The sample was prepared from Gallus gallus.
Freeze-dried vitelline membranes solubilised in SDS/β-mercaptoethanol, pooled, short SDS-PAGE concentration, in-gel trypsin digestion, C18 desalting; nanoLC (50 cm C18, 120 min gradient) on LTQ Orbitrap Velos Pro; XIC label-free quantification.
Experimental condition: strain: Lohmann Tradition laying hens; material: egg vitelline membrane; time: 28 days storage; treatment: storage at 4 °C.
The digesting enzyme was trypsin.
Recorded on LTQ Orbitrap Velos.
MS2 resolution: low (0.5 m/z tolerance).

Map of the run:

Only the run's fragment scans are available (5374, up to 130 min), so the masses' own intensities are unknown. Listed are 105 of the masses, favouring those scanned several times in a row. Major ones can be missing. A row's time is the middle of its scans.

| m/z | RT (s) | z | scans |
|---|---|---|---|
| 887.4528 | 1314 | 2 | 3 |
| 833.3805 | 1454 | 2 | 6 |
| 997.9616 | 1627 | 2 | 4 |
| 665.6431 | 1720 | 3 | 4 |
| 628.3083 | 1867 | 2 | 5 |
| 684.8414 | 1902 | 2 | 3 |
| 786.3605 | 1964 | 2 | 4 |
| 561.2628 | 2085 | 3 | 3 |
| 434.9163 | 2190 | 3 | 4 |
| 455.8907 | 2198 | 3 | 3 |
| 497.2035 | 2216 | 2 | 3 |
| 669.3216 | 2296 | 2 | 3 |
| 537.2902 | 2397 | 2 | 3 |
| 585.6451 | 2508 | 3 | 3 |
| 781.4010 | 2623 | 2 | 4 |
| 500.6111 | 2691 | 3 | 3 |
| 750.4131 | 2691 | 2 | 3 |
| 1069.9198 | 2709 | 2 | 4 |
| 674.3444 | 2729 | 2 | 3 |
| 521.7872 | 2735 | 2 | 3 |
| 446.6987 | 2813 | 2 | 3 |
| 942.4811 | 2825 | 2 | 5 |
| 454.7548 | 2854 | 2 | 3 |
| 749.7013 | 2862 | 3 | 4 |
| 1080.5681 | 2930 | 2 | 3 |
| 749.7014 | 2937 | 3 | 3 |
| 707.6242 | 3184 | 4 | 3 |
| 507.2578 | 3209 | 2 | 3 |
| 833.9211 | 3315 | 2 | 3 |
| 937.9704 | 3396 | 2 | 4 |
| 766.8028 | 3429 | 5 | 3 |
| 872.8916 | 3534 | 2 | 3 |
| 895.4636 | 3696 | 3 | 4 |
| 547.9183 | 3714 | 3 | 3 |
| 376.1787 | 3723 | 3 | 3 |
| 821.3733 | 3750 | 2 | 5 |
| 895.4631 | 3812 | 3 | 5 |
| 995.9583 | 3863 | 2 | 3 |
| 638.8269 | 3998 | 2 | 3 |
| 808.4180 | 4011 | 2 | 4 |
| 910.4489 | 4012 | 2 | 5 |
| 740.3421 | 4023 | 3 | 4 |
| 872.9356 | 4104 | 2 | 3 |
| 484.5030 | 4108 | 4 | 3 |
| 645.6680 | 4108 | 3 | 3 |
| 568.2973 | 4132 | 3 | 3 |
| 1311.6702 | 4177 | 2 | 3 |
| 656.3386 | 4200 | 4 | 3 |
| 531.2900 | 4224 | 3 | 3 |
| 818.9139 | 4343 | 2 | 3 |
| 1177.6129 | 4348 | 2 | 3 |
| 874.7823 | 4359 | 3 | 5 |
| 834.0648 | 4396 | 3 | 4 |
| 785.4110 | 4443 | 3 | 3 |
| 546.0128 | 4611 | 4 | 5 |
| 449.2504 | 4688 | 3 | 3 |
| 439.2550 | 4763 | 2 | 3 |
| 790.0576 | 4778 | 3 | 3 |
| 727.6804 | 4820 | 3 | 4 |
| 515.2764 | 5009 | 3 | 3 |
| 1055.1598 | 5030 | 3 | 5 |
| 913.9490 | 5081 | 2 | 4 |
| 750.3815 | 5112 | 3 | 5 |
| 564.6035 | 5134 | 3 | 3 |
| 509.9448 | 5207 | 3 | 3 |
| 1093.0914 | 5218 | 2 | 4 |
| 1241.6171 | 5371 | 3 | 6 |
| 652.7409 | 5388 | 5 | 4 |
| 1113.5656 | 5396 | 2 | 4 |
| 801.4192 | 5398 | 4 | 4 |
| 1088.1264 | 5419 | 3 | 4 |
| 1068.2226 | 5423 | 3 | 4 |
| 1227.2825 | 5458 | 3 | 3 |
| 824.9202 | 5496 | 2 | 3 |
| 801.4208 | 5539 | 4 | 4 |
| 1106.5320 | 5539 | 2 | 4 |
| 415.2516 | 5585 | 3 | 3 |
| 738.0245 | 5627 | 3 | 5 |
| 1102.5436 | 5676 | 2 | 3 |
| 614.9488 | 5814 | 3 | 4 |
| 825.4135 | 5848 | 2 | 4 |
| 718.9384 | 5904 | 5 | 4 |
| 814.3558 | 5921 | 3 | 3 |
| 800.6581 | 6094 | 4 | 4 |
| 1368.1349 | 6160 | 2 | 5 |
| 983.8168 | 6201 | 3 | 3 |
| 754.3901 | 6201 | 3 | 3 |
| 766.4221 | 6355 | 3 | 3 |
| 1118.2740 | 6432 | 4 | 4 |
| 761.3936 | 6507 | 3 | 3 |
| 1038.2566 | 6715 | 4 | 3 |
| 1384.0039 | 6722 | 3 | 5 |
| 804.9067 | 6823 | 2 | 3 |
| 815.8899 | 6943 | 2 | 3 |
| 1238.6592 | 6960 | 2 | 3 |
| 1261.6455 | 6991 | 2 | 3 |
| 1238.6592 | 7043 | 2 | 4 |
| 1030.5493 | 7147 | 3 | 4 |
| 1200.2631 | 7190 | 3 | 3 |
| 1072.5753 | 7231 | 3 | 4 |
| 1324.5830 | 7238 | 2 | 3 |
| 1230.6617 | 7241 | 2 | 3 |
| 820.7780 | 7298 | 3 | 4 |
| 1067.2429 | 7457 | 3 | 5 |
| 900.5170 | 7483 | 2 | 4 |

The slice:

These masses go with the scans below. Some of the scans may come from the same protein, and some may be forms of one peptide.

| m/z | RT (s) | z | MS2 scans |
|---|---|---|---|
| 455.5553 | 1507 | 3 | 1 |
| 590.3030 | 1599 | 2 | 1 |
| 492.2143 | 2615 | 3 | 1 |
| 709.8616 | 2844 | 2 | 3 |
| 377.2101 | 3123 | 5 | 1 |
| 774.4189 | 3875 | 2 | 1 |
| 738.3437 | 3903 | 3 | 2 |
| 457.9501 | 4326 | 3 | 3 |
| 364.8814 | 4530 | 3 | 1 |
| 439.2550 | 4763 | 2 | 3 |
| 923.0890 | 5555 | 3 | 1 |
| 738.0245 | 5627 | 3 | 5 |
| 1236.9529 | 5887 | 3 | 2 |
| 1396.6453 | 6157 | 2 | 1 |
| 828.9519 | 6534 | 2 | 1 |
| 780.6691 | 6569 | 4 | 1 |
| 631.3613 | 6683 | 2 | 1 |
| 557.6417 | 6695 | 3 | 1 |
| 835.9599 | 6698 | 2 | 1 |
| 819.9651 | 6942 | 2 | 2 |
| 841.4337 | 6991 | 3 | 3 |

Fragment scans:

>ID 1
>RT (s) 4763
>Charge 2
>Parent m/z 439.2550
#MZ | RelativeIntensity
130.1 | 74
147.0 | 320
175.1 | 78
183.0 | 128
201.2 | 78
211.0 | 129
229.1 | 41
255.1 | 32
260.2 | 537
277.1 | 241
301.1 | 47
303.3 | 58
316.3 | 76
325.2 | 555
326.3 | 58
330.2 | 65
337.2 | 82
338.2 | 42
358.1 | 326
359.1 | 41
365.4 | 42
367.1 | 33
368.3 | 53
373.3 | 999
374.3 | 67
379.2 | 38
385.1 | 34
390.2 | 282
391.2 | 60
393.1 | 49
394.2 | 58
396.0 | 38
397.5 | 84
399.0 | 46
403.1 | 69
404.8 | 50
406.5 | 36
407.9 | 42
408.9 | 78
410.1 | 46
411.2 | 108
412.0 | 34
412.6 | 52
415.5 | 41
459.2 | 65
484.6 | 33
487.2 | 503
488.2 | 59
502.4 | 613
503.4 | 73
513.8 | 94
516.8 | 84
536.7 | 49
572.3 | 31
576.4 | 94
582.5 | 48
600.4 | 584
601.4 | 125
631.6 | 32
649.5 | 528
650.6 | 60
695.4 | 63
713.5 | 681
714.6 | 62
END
Top candidate: EVFELLK, firm, 99%
Source protein: Uromodulin (UMOD, A0A8V0ZX78)
Ions assigned: 130.1 (y1-17) | 147.0 (y1) | 201.2 (a2) | 211.0 (b2-18) | 229.1 (b2) | 260.2 (y2) | 325.2 (y5^2+) | 358.1 (b3-18) | 359.1 (b3-18 13C) | 373.3 (y3) | 374.3 (y3 13C) | 487.2 (b4-18) | 488.2 (b4-18 13C) | 502.4 (y4) | 503.4 (y4 13C) | 649.5 (y5) | 650.6 (y5 13C)

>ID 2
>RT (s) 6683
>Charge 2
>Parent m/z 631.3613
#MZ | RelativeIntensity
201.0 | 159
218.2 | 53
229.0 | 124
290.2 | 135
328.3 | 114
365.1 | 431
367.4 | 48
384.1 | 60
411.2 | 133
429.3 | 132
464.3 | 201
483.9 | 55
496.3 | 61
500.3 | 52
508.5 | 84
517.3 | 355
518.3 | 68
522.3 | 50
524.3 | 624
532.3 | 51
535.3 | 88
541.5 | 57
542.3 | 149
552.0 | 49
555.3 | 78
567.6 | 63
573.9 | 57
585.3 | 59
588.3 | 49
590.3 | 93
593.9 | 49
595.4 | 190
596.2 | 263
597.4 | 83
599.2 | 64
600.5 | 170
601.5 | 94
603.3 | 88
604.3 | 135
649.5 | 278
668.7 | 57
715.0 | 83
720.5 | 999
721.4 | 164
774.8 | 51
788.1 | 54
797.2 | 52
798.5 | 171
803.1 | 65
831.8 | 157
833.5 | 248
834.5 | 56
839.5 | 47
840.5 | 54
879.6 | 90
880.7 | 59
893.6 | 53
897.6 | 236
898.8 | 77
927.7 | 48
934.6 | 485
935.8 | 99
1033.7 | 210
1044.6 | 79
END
Top candidate: DIVTIANAVFAK, firm, 99%
Source protein: Serpin family E member 2 (SERPINE2, A0A8V1ACC3)
Ions assigned: 218.2 (y2) | 328.3 (b3) | 365.1 (y3) | 411.2 (b4-18) | 429.3 (b4) | 464.3 (y4) | 508.5 (y10-18^2+) | 517.3 (y10^2+ or y5-18) | 524.3 (b5-18) | 535.3 (y5) | 542.3 (b5) | 573.9 (y11^2+) | 595.4 (b6-18) | 649.5 (y6) | 720.5 (y7) | 721.4 (y7 13C) | 798.5 (b8) | 833.5 (y8) | 834.5 (y8 13C) | 879.6 (b9-18) | 880.7 (b9-18 13C) | 897.6 (b9) | 898.8 (b9 13C) | 934.6 (y9) | 1033.7 (y10) | 1044.6 (b10)

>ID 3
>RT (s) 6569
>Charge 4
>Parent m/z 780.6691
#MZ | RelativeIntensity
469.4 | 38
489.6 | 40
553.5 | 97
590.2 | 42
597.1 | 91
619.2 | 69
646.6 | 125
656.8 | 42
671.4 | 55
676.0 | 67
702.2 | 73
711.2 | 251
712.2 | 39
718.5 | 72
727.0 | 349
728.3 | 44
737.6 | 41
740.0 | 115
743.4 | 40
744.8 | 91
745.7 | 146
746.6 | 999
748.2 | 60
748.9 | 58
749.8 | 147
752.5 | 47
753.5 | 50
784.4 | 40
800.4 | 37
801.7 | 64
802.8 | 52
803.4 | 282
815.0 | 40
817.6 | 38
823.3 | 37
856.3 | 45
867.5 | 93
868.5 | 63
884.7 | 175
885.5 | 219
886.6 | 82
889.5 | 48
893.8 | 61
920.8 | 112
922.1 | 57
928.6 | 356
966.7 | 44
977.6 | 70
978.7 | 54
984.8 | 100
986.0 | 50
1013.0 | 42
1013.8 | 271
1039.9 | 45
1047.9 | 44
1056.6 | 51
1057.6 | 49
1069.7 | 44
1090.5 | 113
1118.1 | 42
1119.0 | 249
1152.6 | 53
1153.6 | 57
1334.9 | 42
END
Top candidate: APDC(+57.02)GGILTPLGLSYLAEVSKPHAE(+57.02)VVLR, tentative, 45% or APDC(+57.02)GGILTPLGLSYLAEVSKPH(+57.02)AEVVLR, speculative, 15% or APDC(+57.02)GGILTPLGLSYLAEVSK(+57.02)PHAEVVLR, speculative, 5% or another sequence or form, speculative, 35%
The site of the modification is ambiguous.
Source protein: OvoglobulinG2 type AA (G2, I0J172), if the peptide is right
Ions assigned (best match): 553.5 (y9^2+) | 597.1 (y10^2+) | 646.6 (y11^2+) | 671.4 (b7) | 711.2 (y12^2+) | 743.4 (y6) | 746.6 (y13^2+) | 749.8 (b15-18^2+ or b15-17^2+) | 784.4 (b8) | 803.4 (y14^2+) | 815.0 (b16^2+) | 867.5 (b9-18) | 868.5 (b9-18 13C) | 884.7 (y15^2+) | 885.5 (b9) | 886.6 (b9 13C) | 977.6 (y8) | 978.7 (y8 13C) | 984.8 (y17^2+ or y27^3+) | 1069.7 (y19^2+) | 1152.6 (b12)

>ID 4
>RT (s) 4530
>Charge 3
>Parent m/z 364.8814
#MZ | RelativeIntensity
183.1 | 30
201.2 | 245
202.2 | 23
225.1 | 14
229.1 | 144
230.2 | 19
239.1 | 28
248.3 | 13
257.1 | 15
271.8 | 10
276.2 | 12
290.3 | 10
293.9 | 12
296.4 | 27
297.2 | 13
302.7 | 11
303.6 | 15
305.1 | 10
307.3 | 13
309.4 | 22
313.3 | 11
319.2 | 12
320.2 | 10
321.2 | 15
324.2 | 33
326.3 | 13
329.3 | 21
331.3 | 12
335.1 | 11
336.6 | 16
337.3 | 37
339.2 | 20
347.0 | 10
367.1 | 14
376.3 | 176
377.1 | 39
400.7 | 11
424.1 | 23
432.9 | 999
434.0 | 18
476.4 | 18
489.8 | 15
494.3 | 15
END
Top candidate: DLLFKDLTK, firm, 99%
Source protein: Ovotransferrin (P02789)
Ions assigned: 201.2 (a2) | 229.1 (b2) | 309.4 (b5^2+) | 324.2 (b3-18) | 376.3 (y6^2+) | 432.9 (y7^2+)

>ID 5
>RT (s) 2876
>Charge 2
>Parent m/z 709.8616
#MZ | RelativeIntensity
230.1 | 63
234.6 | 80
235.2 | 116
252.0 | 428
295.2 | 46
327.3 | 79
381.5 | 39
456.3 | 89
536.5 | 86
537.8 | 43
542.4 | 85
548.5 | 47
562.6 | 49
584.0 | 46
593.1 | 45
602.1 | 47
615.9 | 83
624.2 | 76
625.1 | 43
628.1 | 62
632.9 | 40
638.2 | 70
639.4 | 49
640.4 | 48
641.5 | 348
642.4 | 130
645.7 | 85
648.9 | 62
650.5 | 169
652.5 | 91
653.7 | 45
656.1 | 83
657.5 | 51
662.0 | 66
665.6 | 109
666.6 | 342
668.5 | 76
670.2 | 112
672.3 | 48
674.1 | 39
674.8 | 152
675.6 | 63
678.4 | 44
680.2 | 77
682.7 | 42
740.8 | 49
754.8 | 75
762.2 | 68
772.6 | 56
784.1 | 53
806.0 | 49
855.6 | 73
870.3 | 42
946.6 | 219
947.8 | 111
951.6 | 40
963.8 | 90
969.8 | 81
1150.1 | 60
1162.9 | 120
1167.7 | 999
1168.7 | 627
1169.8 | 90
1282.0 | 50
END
Top candidate: HNPTNTIVYFGR, firm, 99%
Source protein: Ovalbumin-related protein X (SERPINB14C) (OVALX, A0A8V0YAS0)
Ions assigned: 235.2 (b2-17) | 252.0 (b2) | 542.4 (y4) | 641.5 (y5) | 642.4 (y5 13C) | 665.6 (b6) | 855.6 (y7) | 951.6 (y8-18) | 969.8 (y8) | 1167.7 (y10) | 1168.7 (y10 13C) | 1282.0 (y11)

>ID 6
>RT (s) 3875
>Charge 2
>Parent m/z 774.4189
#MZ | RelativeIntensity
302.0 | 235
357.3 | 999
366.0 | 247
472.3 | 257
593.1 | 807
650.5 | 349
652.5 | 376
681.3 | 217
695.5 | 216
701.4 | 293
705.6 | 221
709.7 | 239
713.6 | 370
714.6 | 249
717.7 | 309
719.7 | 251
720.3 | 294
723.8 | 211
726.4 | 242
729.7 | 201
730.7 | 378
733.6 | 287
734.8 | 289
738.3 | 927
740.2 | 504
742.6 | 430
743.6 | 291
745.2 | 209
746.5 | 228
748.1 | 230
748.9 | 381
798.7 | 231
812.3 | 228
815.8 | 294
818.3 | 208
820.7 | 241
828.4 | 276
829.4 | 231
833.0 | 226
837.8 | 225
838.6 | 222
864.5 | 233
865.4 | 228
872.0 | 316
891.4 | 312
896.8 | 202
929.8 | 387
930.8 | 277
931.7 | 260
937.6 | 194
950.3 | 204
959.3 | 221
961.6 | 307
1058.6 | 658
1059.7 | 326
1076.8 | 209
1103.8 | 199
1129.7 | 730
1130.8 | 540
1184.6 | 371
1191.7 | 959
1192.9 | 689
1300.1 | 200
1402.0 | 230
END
Top candidate: FTAVAETDLKDPLK, firm, 99%
Source protein: Serpin family E member 2 (SERPINE2, A0A8V1ACC3)
Ions assigned: 357.3 (y3) | 472.3 (b5-18 or y4) | 650.5 (y12^2+) | 695.5 (y6-18) | 713.6 (y6) | 720.3 (b7) | 929.8 (y8) | 930.8 (y8 13C) | 1058.6 (y9) | 1059.7 (y9 13C) | 1129.7 (y10) | 1130.8 (y10 13C) | 1191.7 (b11)

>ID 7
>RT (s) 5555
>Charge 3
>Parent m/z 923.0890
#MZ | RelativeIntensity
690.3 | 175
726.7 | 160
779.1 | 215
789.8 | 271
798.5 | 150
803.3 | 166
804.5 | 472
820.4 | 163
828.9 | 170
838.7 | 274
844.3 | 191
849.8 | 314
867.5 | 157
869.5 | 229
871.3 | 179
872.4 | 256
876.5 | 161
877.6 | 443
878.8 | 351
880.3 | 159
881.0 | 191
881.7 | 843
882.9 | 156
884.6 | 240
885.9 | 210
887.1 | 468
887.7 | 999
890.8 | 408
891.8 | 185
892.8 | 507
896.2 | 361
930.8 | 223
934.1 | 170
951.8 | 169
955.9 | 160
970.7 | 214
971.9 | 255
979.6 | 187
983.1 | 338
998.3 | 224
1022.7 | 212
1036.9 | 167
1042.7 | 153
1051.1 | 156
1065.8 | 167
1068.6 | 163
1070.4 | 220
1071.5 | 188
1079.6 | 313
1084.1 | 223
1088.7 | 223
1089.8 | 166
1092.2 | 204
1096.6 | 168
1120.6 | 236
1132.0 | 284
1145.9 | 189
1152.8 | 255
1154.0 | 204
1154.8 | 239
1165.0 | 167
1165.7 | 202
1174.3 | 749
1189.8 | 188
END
Top candidate: GYSLGNW(+31.99)VC(+57.02)AAKFESNFNTQATNR, good, 85% or another sequence or form, speculative, 15%
Source protein: Lysozyme C (LYZ, P00698)
Ions assigned: 690.3 (y6) | 779.1 (y13^2+) | 804.5 (y7) | 849.8 (y15^2+ or y22^3+) | 979.6 (y17^2+) | 1088.7 (y18^2+) | 1174.3 (y20^2+) | 1189.8 (b21^2+)

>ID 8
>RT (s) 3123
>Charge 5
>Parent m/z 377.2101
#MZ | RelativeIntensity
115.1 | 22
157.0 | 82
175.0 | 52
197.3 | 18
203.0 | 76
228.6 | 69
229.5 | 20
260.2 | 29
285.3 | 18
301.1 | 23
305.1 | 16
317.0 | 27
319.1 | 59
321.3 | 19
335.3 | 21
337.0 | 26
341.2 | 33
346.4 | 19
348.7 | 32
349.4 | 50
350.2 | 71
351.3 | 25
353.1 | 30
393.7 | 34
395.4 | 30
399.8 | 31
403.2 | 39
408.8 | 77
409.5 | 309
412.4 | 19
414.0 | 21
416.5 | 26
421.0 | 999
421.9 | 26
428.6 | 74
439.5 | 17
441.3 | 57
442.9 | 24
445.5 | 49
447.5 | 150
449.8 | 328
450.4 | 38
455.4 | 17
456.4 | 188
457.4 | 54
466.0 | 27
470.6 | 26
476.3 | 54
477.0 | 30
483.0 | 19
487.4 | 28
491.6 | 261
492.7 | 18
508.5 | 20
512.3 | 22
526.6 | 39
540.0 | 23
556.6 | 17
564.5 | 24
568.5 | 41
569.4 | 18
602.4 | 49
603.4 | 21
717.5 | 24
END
Top candidate: SDFHLFGPPGKKDPVLK, firm, 99%
Source protein: Ovotransferrin (P02789)
Ions assigned: 203.0 (b2) | 260.2 (y2) | 350.2 (b3) | 351.3 (b3 13C) | 456.4 (y4) | 457.4 (y4 13C) | 487.4 (b4) | 491.6 (y9^2+)

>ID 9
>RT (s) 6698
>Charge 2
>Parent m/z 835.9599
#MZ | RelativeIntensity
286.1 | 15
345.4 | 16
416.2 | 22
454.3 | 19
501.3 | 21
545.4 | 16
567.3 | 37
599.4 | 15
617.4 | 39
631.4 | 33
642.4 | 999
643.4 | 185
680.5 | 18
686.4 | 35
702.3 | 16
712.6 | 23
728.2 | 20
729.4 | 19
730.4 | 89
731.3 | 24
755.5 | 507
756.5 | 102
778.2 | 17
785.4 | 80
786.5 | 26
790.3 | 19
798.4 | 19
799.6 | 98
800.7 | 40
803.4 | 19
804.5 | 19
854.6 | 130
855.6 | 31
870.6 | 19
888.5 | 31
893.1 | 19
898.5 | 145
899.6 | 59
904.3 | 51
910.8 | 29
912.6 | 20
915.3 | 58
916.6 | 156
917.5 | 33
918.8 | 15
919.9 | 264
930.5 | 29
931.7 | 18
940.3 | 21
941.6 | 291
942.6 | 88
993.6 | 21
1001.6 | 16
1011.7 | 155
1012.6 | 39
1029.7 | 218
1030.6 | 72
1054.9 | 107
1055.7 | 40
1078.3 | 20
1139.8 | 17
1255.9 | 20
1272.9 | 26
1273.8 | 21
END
Top candidate: VADLW(+31.99)LSVIPEAGLR, good, 90%
Source protein: OvoglobulinG2 type AA (G2, I0J172)
Ions assigned: 416.2 (y4) | 545.4 (y5) | 599.4 (b5-18) | 617.4 (b5) | 642.4 (y6) | 643.4 (y6 13C) | 730.4 (b6) | 731.3 (b6 13C) | 755.5 (y7) | 756.5 (y7 13C) | 799.6 (b7-18) | 800.7 (b7-18 13C) | 854.6 (y8) | 855.6 (y8 13C) | 888.5 (a8) | 898.5 (b8-18) | 899.6 (b8-18 13C) | 916.6 (b8) | 917.5 (b8 13C) | 941.6 (y9) | 942.6 (y9 13C) | 1011.7 (b9-18) | 1029.7 (b9) | 1030.6 (b9 13C) | 1054.9 (y10) | 1055.7 (y10 13C) | 1272.9 (y11) | 1273.8 (y11 13C)

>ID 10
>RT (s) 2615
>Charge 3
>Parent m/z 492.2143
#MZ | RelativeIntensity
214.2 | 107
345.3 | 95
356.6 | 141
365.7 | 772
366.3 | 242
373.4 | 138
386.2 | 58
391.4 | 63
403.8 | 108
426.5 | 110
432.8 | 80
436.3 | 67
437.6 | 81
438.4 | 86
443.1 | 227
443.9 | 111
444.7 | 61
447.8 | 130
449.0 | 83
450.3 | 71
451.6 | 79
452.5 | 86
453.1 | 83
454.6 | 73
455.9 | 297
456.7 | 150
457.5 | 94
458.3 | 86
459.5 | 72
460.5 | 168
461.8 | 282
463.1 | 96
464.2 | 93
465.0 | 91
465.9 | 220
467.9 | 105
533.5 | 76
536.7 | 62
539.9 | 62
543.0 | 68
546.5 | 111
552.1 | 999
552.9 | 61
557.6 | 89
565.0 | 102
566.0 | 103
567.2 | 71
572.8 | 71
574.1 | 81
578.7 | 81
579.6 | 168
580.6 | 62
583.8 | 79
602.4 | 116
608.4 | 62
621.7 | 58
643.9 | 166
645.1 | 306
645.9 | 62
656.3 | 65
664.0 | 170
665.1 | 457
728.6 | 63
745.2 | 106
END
Top candidate: unidentified

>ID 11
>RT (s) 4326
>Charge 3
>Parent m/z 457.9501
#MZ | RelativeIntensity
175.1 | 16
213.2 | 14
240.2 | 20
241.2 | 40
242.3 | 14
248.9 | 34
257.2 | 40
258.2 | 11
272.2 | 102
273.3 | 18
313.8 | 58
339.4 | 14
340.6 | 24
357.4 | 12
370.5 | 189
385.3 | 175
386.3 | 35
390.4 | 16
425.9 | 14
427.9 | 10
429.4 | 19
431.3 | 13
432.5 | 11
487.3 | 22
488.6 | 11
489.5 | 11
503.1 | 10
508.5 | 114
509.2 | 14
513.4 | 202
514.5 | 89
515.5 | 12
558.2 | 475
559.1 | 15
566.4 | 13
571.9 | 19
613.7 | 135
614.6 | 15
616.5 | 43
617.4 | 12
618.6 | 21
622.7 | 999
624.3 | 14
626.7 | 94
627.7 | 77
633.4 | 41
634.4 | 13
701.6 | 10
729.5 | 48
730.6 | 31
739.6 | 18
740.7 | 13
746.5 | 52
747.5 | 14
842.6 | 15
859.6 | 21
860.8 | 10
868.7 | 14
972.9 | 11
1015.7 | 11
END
Top candidate: KEVFELLKIPR, firm, 99%
Source protein: Uromodulin (UMOD, A0A8V0ZX78)
Ions assigned: 240.2 (b2-18) | 241.2 (b2-17) | 257.2 (y4^2+) | 272.2 (y2) | 313.8 (y5^2+) | 370.5 (y6^2+) | 385.3 (y3) | 386.3 (y3 13C) | 487.3 (b4-17) | 508.5 (y8^2+) | 513.4 (y4) | 514.5 (y4 13C) | 558.2 (y9^2+) | 613.7 (y10-18^2+) | 616.5 (b5-17) | 617.4 (b5-17 13C) | 622.7 (y10^2+) | 626.7 (y5) | 633.4 (b5) | 634.4 (b5 13C) | 729.5 (b6-17) | 746.5 (b6) | 747.5 (b6 13C) | 859.6 (b7)

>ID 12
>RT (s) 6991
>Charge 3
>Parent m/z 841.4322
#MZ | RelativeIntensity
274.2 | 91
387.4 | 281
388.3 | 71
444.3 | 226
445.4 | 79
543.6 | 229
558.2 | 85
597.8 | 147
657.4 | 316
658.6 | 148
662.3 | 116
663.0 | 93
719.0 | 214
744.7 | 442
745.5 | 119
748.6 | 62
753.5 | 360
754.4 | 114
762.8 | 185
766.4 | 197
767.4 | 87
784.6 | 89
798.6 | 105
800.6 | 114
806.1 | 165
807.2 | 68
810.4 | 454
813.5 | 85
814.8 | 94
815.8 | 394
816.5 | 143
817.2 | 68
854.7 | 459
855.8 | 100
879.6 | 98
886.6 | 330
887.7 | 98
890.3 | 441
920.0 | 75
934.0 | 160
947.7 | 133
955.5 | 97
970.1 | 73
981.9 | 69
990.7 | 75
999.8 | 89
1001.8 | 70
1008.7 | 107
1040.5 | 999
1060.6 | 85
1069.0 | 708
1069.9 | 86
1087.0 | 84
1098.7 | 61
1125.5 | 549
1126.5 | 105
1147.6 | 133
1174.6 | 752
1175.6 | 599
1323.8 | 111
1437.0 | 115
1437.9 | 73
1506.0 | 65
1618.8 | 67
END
Top candidate: M(+15.99)M(+15.99)ISTAVIEDAELSLAASNVGLVR, firm, 99%
Source protein: OvoglobulinG2 type AA (G2, I0J172)
Ions assigned: 274.2 (y2) | 387.4 (y3) | 388.3 (y3 13C) | 444.3 (y4) | 445.4 (y4 13C) | 543.6 (y5) | 657.4 (y6) | 662.3 (b12^2+) | 719.0 (b13^2+) | 744.7 (y7) | 745.5 (y7 13C) | 748.6 (b7-18) | 753.5 (b14-18^2+) | 762.8 (b14^2+) | 766.4 (b7) | 767.4 (b7 13C) | 798.6 (y8-17) | 810.4 (b15-18^2+) | 813.5 (y16-18^2+) | 815.8 (y8) | 854.7 (b16^2+) | 879.6 (b8) | 886.6 (y9) | 887.7 (y9 13C) | 890.3 (b17^2+) | 999.8 (y10) | 1008.7 (b9) | 1040.5 (b20^2+) | 1069.0 (b21^2+) | 1087.0 (y11) | 1125.5 (b22^2+) | 1174.6 (b23^2+) | 1323.8 (b12) | 1437.0 (b13) | 1437.9 (b13 13C) | 1506.0 (b14-18) | 1618.8 (b15-18)

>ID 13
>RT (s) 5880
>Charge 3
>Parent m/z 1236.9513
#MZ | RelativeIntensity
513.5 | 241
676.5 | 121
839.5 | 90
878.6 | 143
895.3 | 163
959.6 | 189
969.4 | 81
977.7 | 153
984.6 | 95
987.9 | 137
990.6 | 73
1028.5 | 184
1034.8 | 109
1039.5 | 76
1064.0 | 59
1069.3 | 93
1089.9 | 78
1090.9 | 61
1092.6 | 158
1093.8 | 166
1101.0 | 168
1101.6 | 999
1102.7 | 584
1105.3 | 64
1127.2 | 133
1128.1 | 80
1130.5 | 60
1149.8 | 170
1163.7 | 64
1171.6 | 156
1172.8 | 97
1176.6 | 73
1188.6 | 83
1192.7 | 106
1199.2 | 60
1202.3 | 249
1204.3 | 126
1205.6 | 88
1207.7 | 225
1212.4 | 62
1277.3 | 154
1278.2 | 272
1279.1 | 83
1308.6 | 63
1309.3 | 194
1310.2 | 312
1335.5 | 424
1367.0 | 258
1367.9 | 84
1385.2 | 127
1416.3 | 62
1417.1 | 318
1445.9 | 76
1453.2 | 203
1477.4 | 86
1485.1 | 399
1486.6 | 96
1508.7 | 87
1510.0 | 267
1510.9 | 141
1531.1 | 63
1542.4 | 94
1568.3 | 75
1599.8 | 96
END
Top candidate: ISIQADLHVDM(+15.99)GPDGNLQLLTSAC(+57.02)RPTVQAQSTR, good, 90%
Source protein: OvoglobulinG2 type AA (G2, I0J172)
Ions assigned: 513.5 (b5) | 878.6 (b8) | 895.3 (y16^2+) | 977.7 (b9) | 987.9 (y9) | 990.6 (y27^3+) | 1092.6 (b10) | 1101.6 (y20^2+) | 1149.8 (y21-18^2+) | 1309.3 (y24^2+) | 1367.0 (y25^2+) | 1416.3 (y26^2+) | 1485.1 (y27^2+) | 1508.7 (b14)

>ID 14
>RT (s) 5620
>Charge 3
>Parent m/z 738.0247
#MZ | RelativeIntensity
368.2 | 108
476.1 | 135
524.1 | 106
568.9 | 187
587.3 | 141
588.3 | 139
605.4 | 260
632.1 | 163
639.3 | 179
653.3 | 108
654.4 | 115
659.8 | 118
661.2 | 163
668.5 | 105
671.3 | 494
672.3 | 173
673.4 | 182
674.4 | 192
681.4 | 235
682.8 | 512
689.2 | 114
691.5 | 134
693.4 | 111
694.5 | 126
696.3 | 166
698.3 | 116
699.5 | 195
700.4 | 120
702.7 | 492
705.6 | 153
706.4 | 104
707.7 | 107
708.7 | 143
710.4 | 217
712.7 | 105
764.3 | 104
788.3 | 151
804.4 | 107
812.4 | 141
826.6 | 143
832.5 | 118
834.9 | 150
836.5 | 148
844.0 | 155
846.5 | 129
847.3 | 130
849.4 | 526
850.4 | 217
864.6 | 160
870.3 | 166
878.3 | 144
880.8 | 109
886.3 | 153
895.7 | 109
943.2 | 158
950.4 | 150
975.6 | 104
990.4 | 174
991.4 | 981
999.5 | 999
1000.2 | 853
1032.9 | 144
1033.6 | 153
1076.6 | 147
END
Top candidate: TINFEKLTEWTNPNTM(+15.99)EK, firm, 99%
Source protein: Ovalbumin-related protein X (SERPINB14C) (OVALX, A0A8V0YAS0)
Ions assigned: 524.1 (y4) | 568.9 (y9^2+) | 587.3 (b5-18) | 605.4 (b5) | 632.1 (b10^2+) | 682.8 (b11^2+) | 804.4 (y13^2+) | 846.5 (b7) | 849.4 (y7) | 850.4 (y7 13C) | 895.7 (b15^2+) | 950.4 (y8) | 999.5 (y16^2+) | 1033.6 (b17^2+) | 1076.6 (b9)

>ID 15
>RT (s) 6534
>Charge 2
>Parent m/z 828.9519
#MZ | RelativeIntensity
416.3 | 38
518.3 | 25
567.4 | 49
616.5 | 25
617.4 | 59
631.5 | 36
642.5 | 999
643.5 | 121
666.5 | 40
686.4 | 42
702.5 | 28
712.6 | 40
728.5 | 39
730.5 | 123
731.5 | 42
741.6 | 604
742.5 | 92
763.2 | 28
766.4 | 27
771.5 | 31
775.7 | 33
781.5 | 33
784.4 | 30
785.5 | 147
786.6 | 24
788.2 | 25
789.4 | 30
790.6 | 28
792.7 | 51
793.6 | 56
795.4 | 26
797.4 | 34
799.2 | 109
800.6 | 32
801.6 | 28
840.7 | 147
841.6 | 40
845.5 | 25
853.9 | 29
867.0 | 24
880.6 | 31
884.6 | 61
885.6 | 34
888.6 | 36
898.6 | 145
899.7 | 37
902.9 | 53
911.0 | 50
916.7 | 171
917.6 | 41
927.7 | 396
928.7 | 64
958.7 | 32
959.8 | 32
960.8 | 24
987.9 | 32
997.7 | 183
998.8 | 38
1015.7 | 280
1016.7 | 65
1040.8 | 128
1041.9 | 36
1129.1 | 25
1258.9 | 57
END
Top candidate: VADLW(+31.99)LSVVPEAGLR, good, 90%
Source protein: a variant or close relative of OvoglobulinG2 type AA (G2, I0J172)
Ions assigned: 416.3 (y4) | 617.4 (b5) | 642.5 (y6) | 643.5 (y6 13C) | 702.5 (a6) | 712.6 (b6-18) | 730.5 (b6) | 731.5 (b6 13C) | 741.6 (y7) | 742.5 (y7 13C) | 840.7 (y8) | 841.6 (y8 13C) | 888.6 (a8) | 898.6 (b8-18) | 899.7 (b8-18 13C) | 916.7 (b8) | 917.6 (b8 13C) | 927.7 (y9) | 928.7 (y9 13C) | 997.7 (b9-18) | 998.8 (b9-18 13C) | 1015.7 (b9) | 1016.7 (b9 13C) | 1040.8 (y10) | 1041.9 (y10 13C) | 1258.9 (y11)

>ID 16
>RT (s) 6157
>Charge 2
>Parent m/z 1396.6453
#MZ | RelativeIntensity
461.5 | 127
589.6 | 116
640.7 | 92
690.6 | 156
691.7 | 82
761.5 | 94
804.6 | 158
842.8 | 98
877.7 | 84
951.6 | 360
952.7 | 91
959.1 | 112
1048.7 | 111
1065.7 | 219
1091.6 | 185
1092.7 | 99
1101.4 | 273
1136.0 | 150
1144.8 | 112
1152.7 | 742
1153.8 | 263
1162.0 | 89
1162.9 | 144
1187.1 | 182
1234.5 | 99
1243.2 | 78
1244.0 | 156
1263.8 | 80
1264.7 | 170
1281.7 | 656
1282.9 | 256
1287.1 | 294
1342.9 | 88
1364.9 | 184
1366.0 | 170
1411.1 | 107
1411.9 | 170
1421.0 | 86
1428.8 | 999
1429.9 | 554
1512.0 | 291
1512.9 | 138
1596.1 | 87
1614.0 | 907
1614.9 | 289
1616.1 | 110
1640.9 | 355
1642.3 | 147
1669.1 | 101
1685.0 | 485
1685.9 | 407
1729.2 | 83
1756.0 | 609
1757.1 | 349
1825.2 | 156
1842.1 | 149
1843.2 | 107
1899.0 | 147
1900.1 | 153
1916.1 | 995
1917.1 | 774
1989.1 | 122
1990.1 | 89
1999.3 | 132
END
Relative to scan 7, this peptide measures about 25.03 Da heavier. Shared peaks include scan 7's y6 and y7. Shifted by that mass, divided by the ion's charge: that scan's y18^2+ to 1101.4.
Top candidate: GYSLGNWVC(+57.02)AAK(+57.02)FESNFNTQATNR, good, 90%
Source protein: Lysozyme C (LYZ, P00698)
Ions assigned: 461.5 (y4) | 589.6 (y5) | 690.6 (y6) | 691.7 (y6 13C) | 761.5 (b7-17) | 804.6 (y7) | 877.7 (b8) | 951.6 (y8) | 952.7 (y8 13C) | 1048.7 (y9-17) | 1065.7 (y9) | 1091.6 (b10-17) | 1092.7 (b10-17 13C) | 1101.4 (y18^2+) | 1152.7 (y10) | 1153.8 (y10 13C) | 1243.2 (y21^2+) | 1263.8 (y11-18) | 1264.7 (y11-17) | 1281.7 (y11) | 1282.9 (y11 13C) | 1364.9 (b12) | 1366.0 (b12 13C) | 1411.9 (y12-17) | 1428.8 (y12) | 1429.9 (y12 13C) | 1512.0 (b13) | 1512.9 (b13 13C) | 1614.0 (y13) | 1614.9 (y13 13C) | 1640.9 (b14) | 1685.0 (y14) | 1685.9 (y14 13C) | 1756.0 (y15) | 1757.1 (y15 13C) | 1842.1 (b16) | 1843.2 (b16 13C) | 1899.0 (y16-17) | 1900.1 (y16-17 13C) | 1916.1 (y16) | 1917.1 (y16 13C) | 1989.1 (b17) | 1990.1 (b17 13C)

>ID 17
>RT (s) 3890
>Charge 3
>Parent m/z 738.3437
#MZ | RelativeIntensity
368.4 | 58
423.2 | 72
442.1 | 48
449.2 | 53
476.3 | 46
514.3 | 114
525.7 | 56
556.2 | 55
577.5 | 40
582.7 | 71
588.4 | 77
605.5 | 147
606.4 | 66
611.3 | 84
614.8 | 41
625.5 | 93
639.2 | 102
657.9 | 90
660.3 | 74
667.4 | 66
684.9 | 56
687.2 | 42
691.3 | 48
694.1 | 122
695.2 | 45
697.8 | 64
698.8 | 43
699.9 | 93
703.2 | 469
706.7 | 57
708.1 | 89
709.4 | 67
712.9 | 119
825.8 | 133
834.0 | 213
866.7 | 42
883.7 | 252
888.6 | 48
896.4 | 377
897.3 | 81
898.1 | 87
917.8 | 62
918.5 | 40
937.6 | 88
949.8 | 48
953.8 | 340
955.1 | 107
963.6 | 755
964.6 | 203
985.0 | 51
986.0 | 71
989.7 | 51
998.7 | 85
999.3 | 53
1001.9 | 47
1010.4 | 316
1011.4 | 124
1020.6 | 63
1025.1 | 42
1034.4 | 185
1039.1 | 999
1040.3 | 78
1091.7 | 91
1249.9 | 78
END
Top candidate: HGLDNYRGYSLGNW(+31.99)VC(+57.02)AAK, good, 85% or another sequence or form, speculative, 15%
Source protein: Lysozyme C (LYZ, P00698)
Ions assigned: 423.2 (b4) | 449.2 (y4) | 525.7 (y9^2+) | 639.2 (b11^2+) | 667.4 (b12^2+) | 896.4 (y15^2+ or b8-17) | 937.6 (y8) | 953.8 (y16^2+) | 998.7 (b17^2+) | 1010.4 (y17^2+) | 1034.4 (b18^2+)

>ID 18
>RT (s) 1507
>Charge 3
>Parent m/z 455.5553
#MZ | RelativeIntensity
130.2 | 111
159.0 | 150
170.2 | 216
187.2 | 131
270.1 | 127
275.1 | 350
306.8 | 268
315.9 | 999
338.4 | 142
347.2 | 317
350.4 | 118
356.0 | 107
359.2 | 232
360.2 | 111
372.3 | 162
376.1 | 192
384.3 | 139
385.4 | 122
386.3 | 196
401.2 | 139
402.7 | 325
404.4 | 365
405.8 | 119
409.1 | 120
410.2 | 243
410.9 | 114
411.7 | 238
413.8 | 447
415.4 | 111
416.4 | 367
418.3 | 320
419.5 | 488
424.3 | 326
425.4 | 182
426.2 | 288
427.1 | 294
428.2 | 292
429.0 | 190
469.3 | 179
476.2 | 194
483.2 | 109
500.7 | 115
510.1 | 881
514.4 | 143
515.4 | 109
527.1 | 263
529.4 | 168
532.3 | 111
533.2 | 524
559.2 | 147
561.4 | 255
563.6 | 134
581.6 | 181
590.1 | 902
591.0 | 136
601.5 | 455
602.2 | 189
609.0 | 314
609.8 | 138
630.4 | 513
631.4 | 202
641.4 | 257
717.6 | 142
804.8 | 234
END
Top candidate: WC(+57.02)TISSPEEKK, firm, 99%
Source protein: Ovotransferrin (P02789)
Ions assigned: 275.1 (y2) | 306.8 (y8^3+ or y5-18^2+) | 315.9 (y5^2+) | 347.2 (b2) | 386.3 (y3-18) | 402.7 (y7^2+) | 404.4 (y3) | 510.1 (y9^2+) | 533.2 (y4) | 561.4 (b4) | 590.1 (y10^2+) | 630.4 (y5) | 631.4 (y5 13C) | 717.6 (y6)

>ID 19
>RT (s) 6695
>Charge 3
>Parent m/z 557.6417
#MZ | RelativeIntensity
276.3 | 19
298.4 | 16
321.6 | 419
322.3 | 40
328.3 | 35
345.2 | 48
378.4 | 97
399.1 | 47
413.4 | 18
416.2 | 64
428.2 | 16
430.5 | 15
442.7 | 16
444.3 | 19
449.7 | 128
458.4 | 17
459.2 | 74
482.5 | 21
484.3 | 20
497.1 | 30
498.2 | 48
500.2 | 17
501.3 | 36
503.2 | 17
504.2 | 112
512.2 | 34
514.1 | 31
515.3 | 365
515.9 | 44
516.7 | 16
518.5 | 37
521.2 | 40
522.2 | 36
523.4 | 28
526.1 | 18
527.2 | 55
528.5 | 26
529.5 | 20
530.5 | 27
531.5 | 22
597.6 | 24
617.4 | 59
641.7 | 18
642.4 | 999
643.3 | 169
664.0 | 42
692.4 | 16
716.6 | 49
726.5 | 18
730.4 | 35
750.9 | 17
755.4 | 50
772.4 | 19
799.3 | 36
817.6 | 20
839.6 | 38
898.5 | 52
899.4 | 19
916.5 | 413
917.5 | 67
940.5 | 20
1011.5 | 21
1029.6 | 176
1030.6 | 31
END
Same neutral mass as scan 9, at another charge and at about the same time. Recurring here: scan 9's b5, b6, b8, b9, y4, y6 and y7.
Top candidate: VADLW(+31.99)LSVIPEAGLR, good, 85% or another sequence or form, speculative, 15%
Source protein: OvoglobulinG2 type AA (G2, I0J172)
Ions assigned: 321.6 (y6^2+) | 345.2 (y3) | 378.4 (y7^2+) | 416.2 (y4) | 449.7 (b8-18^2+) | 515.3 (b9^2+) | 617.4 (b5) | 642.4 (y6) | 643.3 (y6 13C) | 664.0 (b12^2+) | 730.4 (b6) | 755.4 (y7) | 898.5 (b8-18) | 899.4 (b8-18 13C) | 916.5 (b8) | 917.5 (b8 13C) | 1029.6 (b9) | 1030.6 (b9 13C)

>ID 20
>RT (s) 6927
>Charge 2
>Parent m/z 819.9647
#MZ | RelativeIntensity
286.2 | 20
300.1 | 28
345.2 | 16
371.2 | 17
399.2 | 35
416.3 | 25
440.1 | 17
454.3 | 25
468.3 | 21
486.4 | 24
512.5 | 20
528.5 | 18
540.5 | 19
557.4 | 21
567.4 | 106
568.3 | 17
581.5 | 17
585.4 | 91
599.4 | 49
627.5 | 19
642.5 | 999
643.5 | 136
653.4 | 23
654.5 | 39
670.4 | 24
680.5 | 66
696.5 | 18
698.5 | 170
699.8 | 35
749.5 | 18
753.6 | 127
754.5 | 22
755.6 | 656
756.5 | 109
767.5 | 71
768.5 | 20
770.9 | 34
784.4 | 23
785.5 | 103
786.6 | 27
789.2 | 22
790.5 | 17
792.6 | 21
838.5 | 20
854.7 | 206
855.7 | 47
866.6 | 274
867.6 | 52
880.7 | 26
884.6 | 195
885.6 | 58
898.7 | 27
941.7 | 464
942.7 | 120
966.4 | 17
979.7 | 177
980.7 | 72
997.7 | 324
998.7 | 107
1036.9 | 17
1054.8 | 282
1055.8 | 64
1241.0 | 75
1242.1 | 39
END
Compared with scan 19, the neutral mass is about 31.99 Da lighter. Shared peaks include that scan's y4, y6 and y7. Moved by the same mass: scan 19's b5 to 585.4, b6 to 698.5, b8 to 884.6, b9 to 997.7.
Top candidate: VADLWLSVIPEAGLR, firm, 99%
Source protein: OvoglobulinG2 type AA (G2, I0J172)
Ions assigned: 286.2 (b3) | 416.3 (y4) | 557.4 (a5) | 567.4 (b5-18) | 568.3 (b5-18 13C) | 585.4 (b5) | 642.5 (y6) | 643.5 (y6 13C) | 670.4 (a6) | 680.5 (b6-18) | 698.5 (b6) | 755.6 (y7) | 756.5 (y7 13C) | 767.5 (b7-18) | 785.5 (b7) | 786.6 (b7 13C) | 854.7 (y8) | 855.7 (y8 13C) | 866.6 (b8-18) | 884.6 (b8) | 885.6 (b8 13C) | 941.7 (y9) | 942.7 (y9 13C) | 979.7 (b9-18) | 980.7 (b9-18 13C) | 997.7 (b9) | 998.7 (b9 13C) | 1054.8 (y10) | 1055.8 (y10 13C) | 1241.0 (y11) | 1242.1 (y11 13C)

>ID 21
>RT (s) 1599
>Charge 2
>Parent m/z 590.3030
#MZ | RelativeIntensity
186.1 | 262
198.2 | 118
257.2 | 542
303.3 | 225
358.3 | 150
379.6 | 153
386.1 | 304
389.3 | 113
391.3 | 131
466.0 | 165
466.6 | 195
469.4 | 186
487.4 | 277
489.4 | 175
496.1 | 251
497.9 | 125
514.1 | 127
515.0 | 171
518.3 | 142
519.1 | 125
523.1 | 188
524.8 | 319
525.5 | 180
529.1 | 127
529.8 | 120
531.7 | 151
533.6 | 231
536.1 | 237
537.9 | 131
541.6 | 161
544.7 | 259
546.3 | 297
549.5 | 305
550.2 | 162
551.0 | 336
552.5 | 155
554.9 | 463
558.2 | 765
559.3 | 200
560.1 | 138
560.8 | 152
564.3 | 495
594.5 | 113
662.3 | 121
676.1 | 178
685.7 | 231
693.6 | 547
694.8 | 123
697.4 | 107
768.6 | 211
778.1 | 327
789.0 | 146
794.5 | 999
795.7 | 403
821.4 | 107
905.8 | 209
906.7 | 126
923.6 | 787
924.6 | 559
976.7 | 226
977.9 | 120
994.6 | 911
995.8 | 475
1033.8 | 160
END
Top candidate: NAAETVQYGVK, firm, 99%
Source protein: Semaphorin-3C (SEMA3C, O42236)
Ions assigned: 186.1 (b2) | 257.2 (b3) | 303.3 (y3) | 358.3 (a4) | 386.1 (b4) | 469.4 (b5-18) | 487.4 (b5) | 497.9 (y9^2+) | 533.6 (y10^2+) | 594.5 (y5) | 693.6 (y6) | 694.8 (y6 13C) | 697.4 (b7-17) | 794.5 (y7) | 795.7 (y7 13C) | 923.6 (y8) | 924.6 (y8 13C) | 994.6 (y9) | 995.8 (y9 13C) | 1033.8 (b10)

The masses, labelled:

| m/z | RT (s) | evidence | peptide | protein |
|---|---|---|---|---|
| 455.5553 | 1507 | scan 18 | WC(+57.02)TISSPEEKK | Ovotransferrin (P02789) |
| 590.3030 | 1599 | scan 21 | NAAETVQYGVK | SEMA3C |
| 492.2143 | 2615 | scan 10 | unlabelled | - |
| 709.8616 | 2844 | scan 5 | HNPTNTIVYFGR | OVALX |
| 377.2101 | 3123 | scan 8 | SDFHLFGPPGKKDPVLK | Ovotransferrin (P02789) |
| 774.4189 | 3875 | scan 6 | FTAVAETDLKDPLK | SERPINE2 |
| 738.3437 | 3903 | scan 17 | HGLDNYRGYSLGNW(+31.99)VC(+57.02)AAK | LYZ |
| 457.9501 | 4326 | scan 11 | KEVFELLKIPR | UMOD |
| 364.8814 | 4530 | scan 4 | DLLFKDLTK | Ovotransferrin (P02789) |
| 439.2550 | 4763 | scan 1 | EVFELLK | UMOD |
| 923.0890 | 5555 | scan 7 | GYSLGNW(+31.99)VC(+57.02)AAKFESNFNTQATNR | LYZ |
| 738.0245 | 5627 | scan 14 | TINFEKLTEWTNPNTM(+15.99)EK | OVALX |
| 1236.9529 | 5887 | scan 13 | ISIQADLHVDM(+15.99)GPDGNLQLLTSAC(+57.02)RPTVQAQSTR | OvoglobulinG2 type AA (I0J172) |
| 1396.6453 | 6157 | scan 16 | GYSLGNWVC(+57.02)AAK(+57.02)FESNFNTQATNR | LYZ |
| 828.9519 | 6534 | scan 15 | VADLW(+31.99)LSVVPEAGLR | a variant or close relative of OvoglobulinG2 type AA (I0J172) |
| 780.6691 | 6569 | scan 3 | APDC(+57.02)GGILTPLGLSYLAEVSKPHAE(+57.02)VVLR (only a guess) | OvoglobulinG2 type AA (I0J172), if the peptide is right |
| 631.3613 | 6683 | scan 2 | DIVTIANAVFAK | SERPINE2 |
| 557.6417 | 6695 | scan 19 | VADLW(+31.99)LSVIPEAGLR | OvoglobulinG2 type AA (I0J172) |
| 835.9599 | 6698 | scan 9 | VADLW(+31.99)LSVIPEAGLR | OvoglobulinG2 type AA (I0J172) |
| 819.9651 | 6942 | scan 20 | VADLWLSVIPEAGLR | OvoglobulinG2 type AA (I0J172) |
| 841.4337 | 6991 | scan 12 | M(+15.99)M(+15.99)ISTAVIEDAELSLAASNVGLVR | OvoglobulinG2 type AA (I0J172) |

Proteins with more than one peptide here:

- Scans 1 and 11: 2 peptides of Uromodulin (UMOD, A0A8V0ZX78). These scans cover residues 99-109 of its 419 residues.
- Scans 2 and 6: 2 peptides of Serpin family E member 2 (SERPINE2, A0A8V1ACC3). These scans cover residues 168-179 and 357-370 of its 458 residues.
- Scans 4, 8 and 18: 3 peptides of Ovotransferrin (P02789). These scans cover residues 28-38, 299-315 and 653-661 of its 705 residues.
- Scans 5 and 14: 2 peptides of Ovalbumin-related protein X (SERPINB14C) (OVALX, A0A8V0YAS0). These scans cover residues 318-335 and 432-443 of its 447 residues.
- Scans 7, 16 and 17: 2 peptides of Lysozyme C (LYZ, P00698). These scans cover residues 33-63 of its 147 residues.
- Scans 9, 12, 13, 15, 19 and 20: 4 peptides of OvoglobulinG2 type AA (G2, I0J172) or of its close relatives. Scan 3 may belong here too.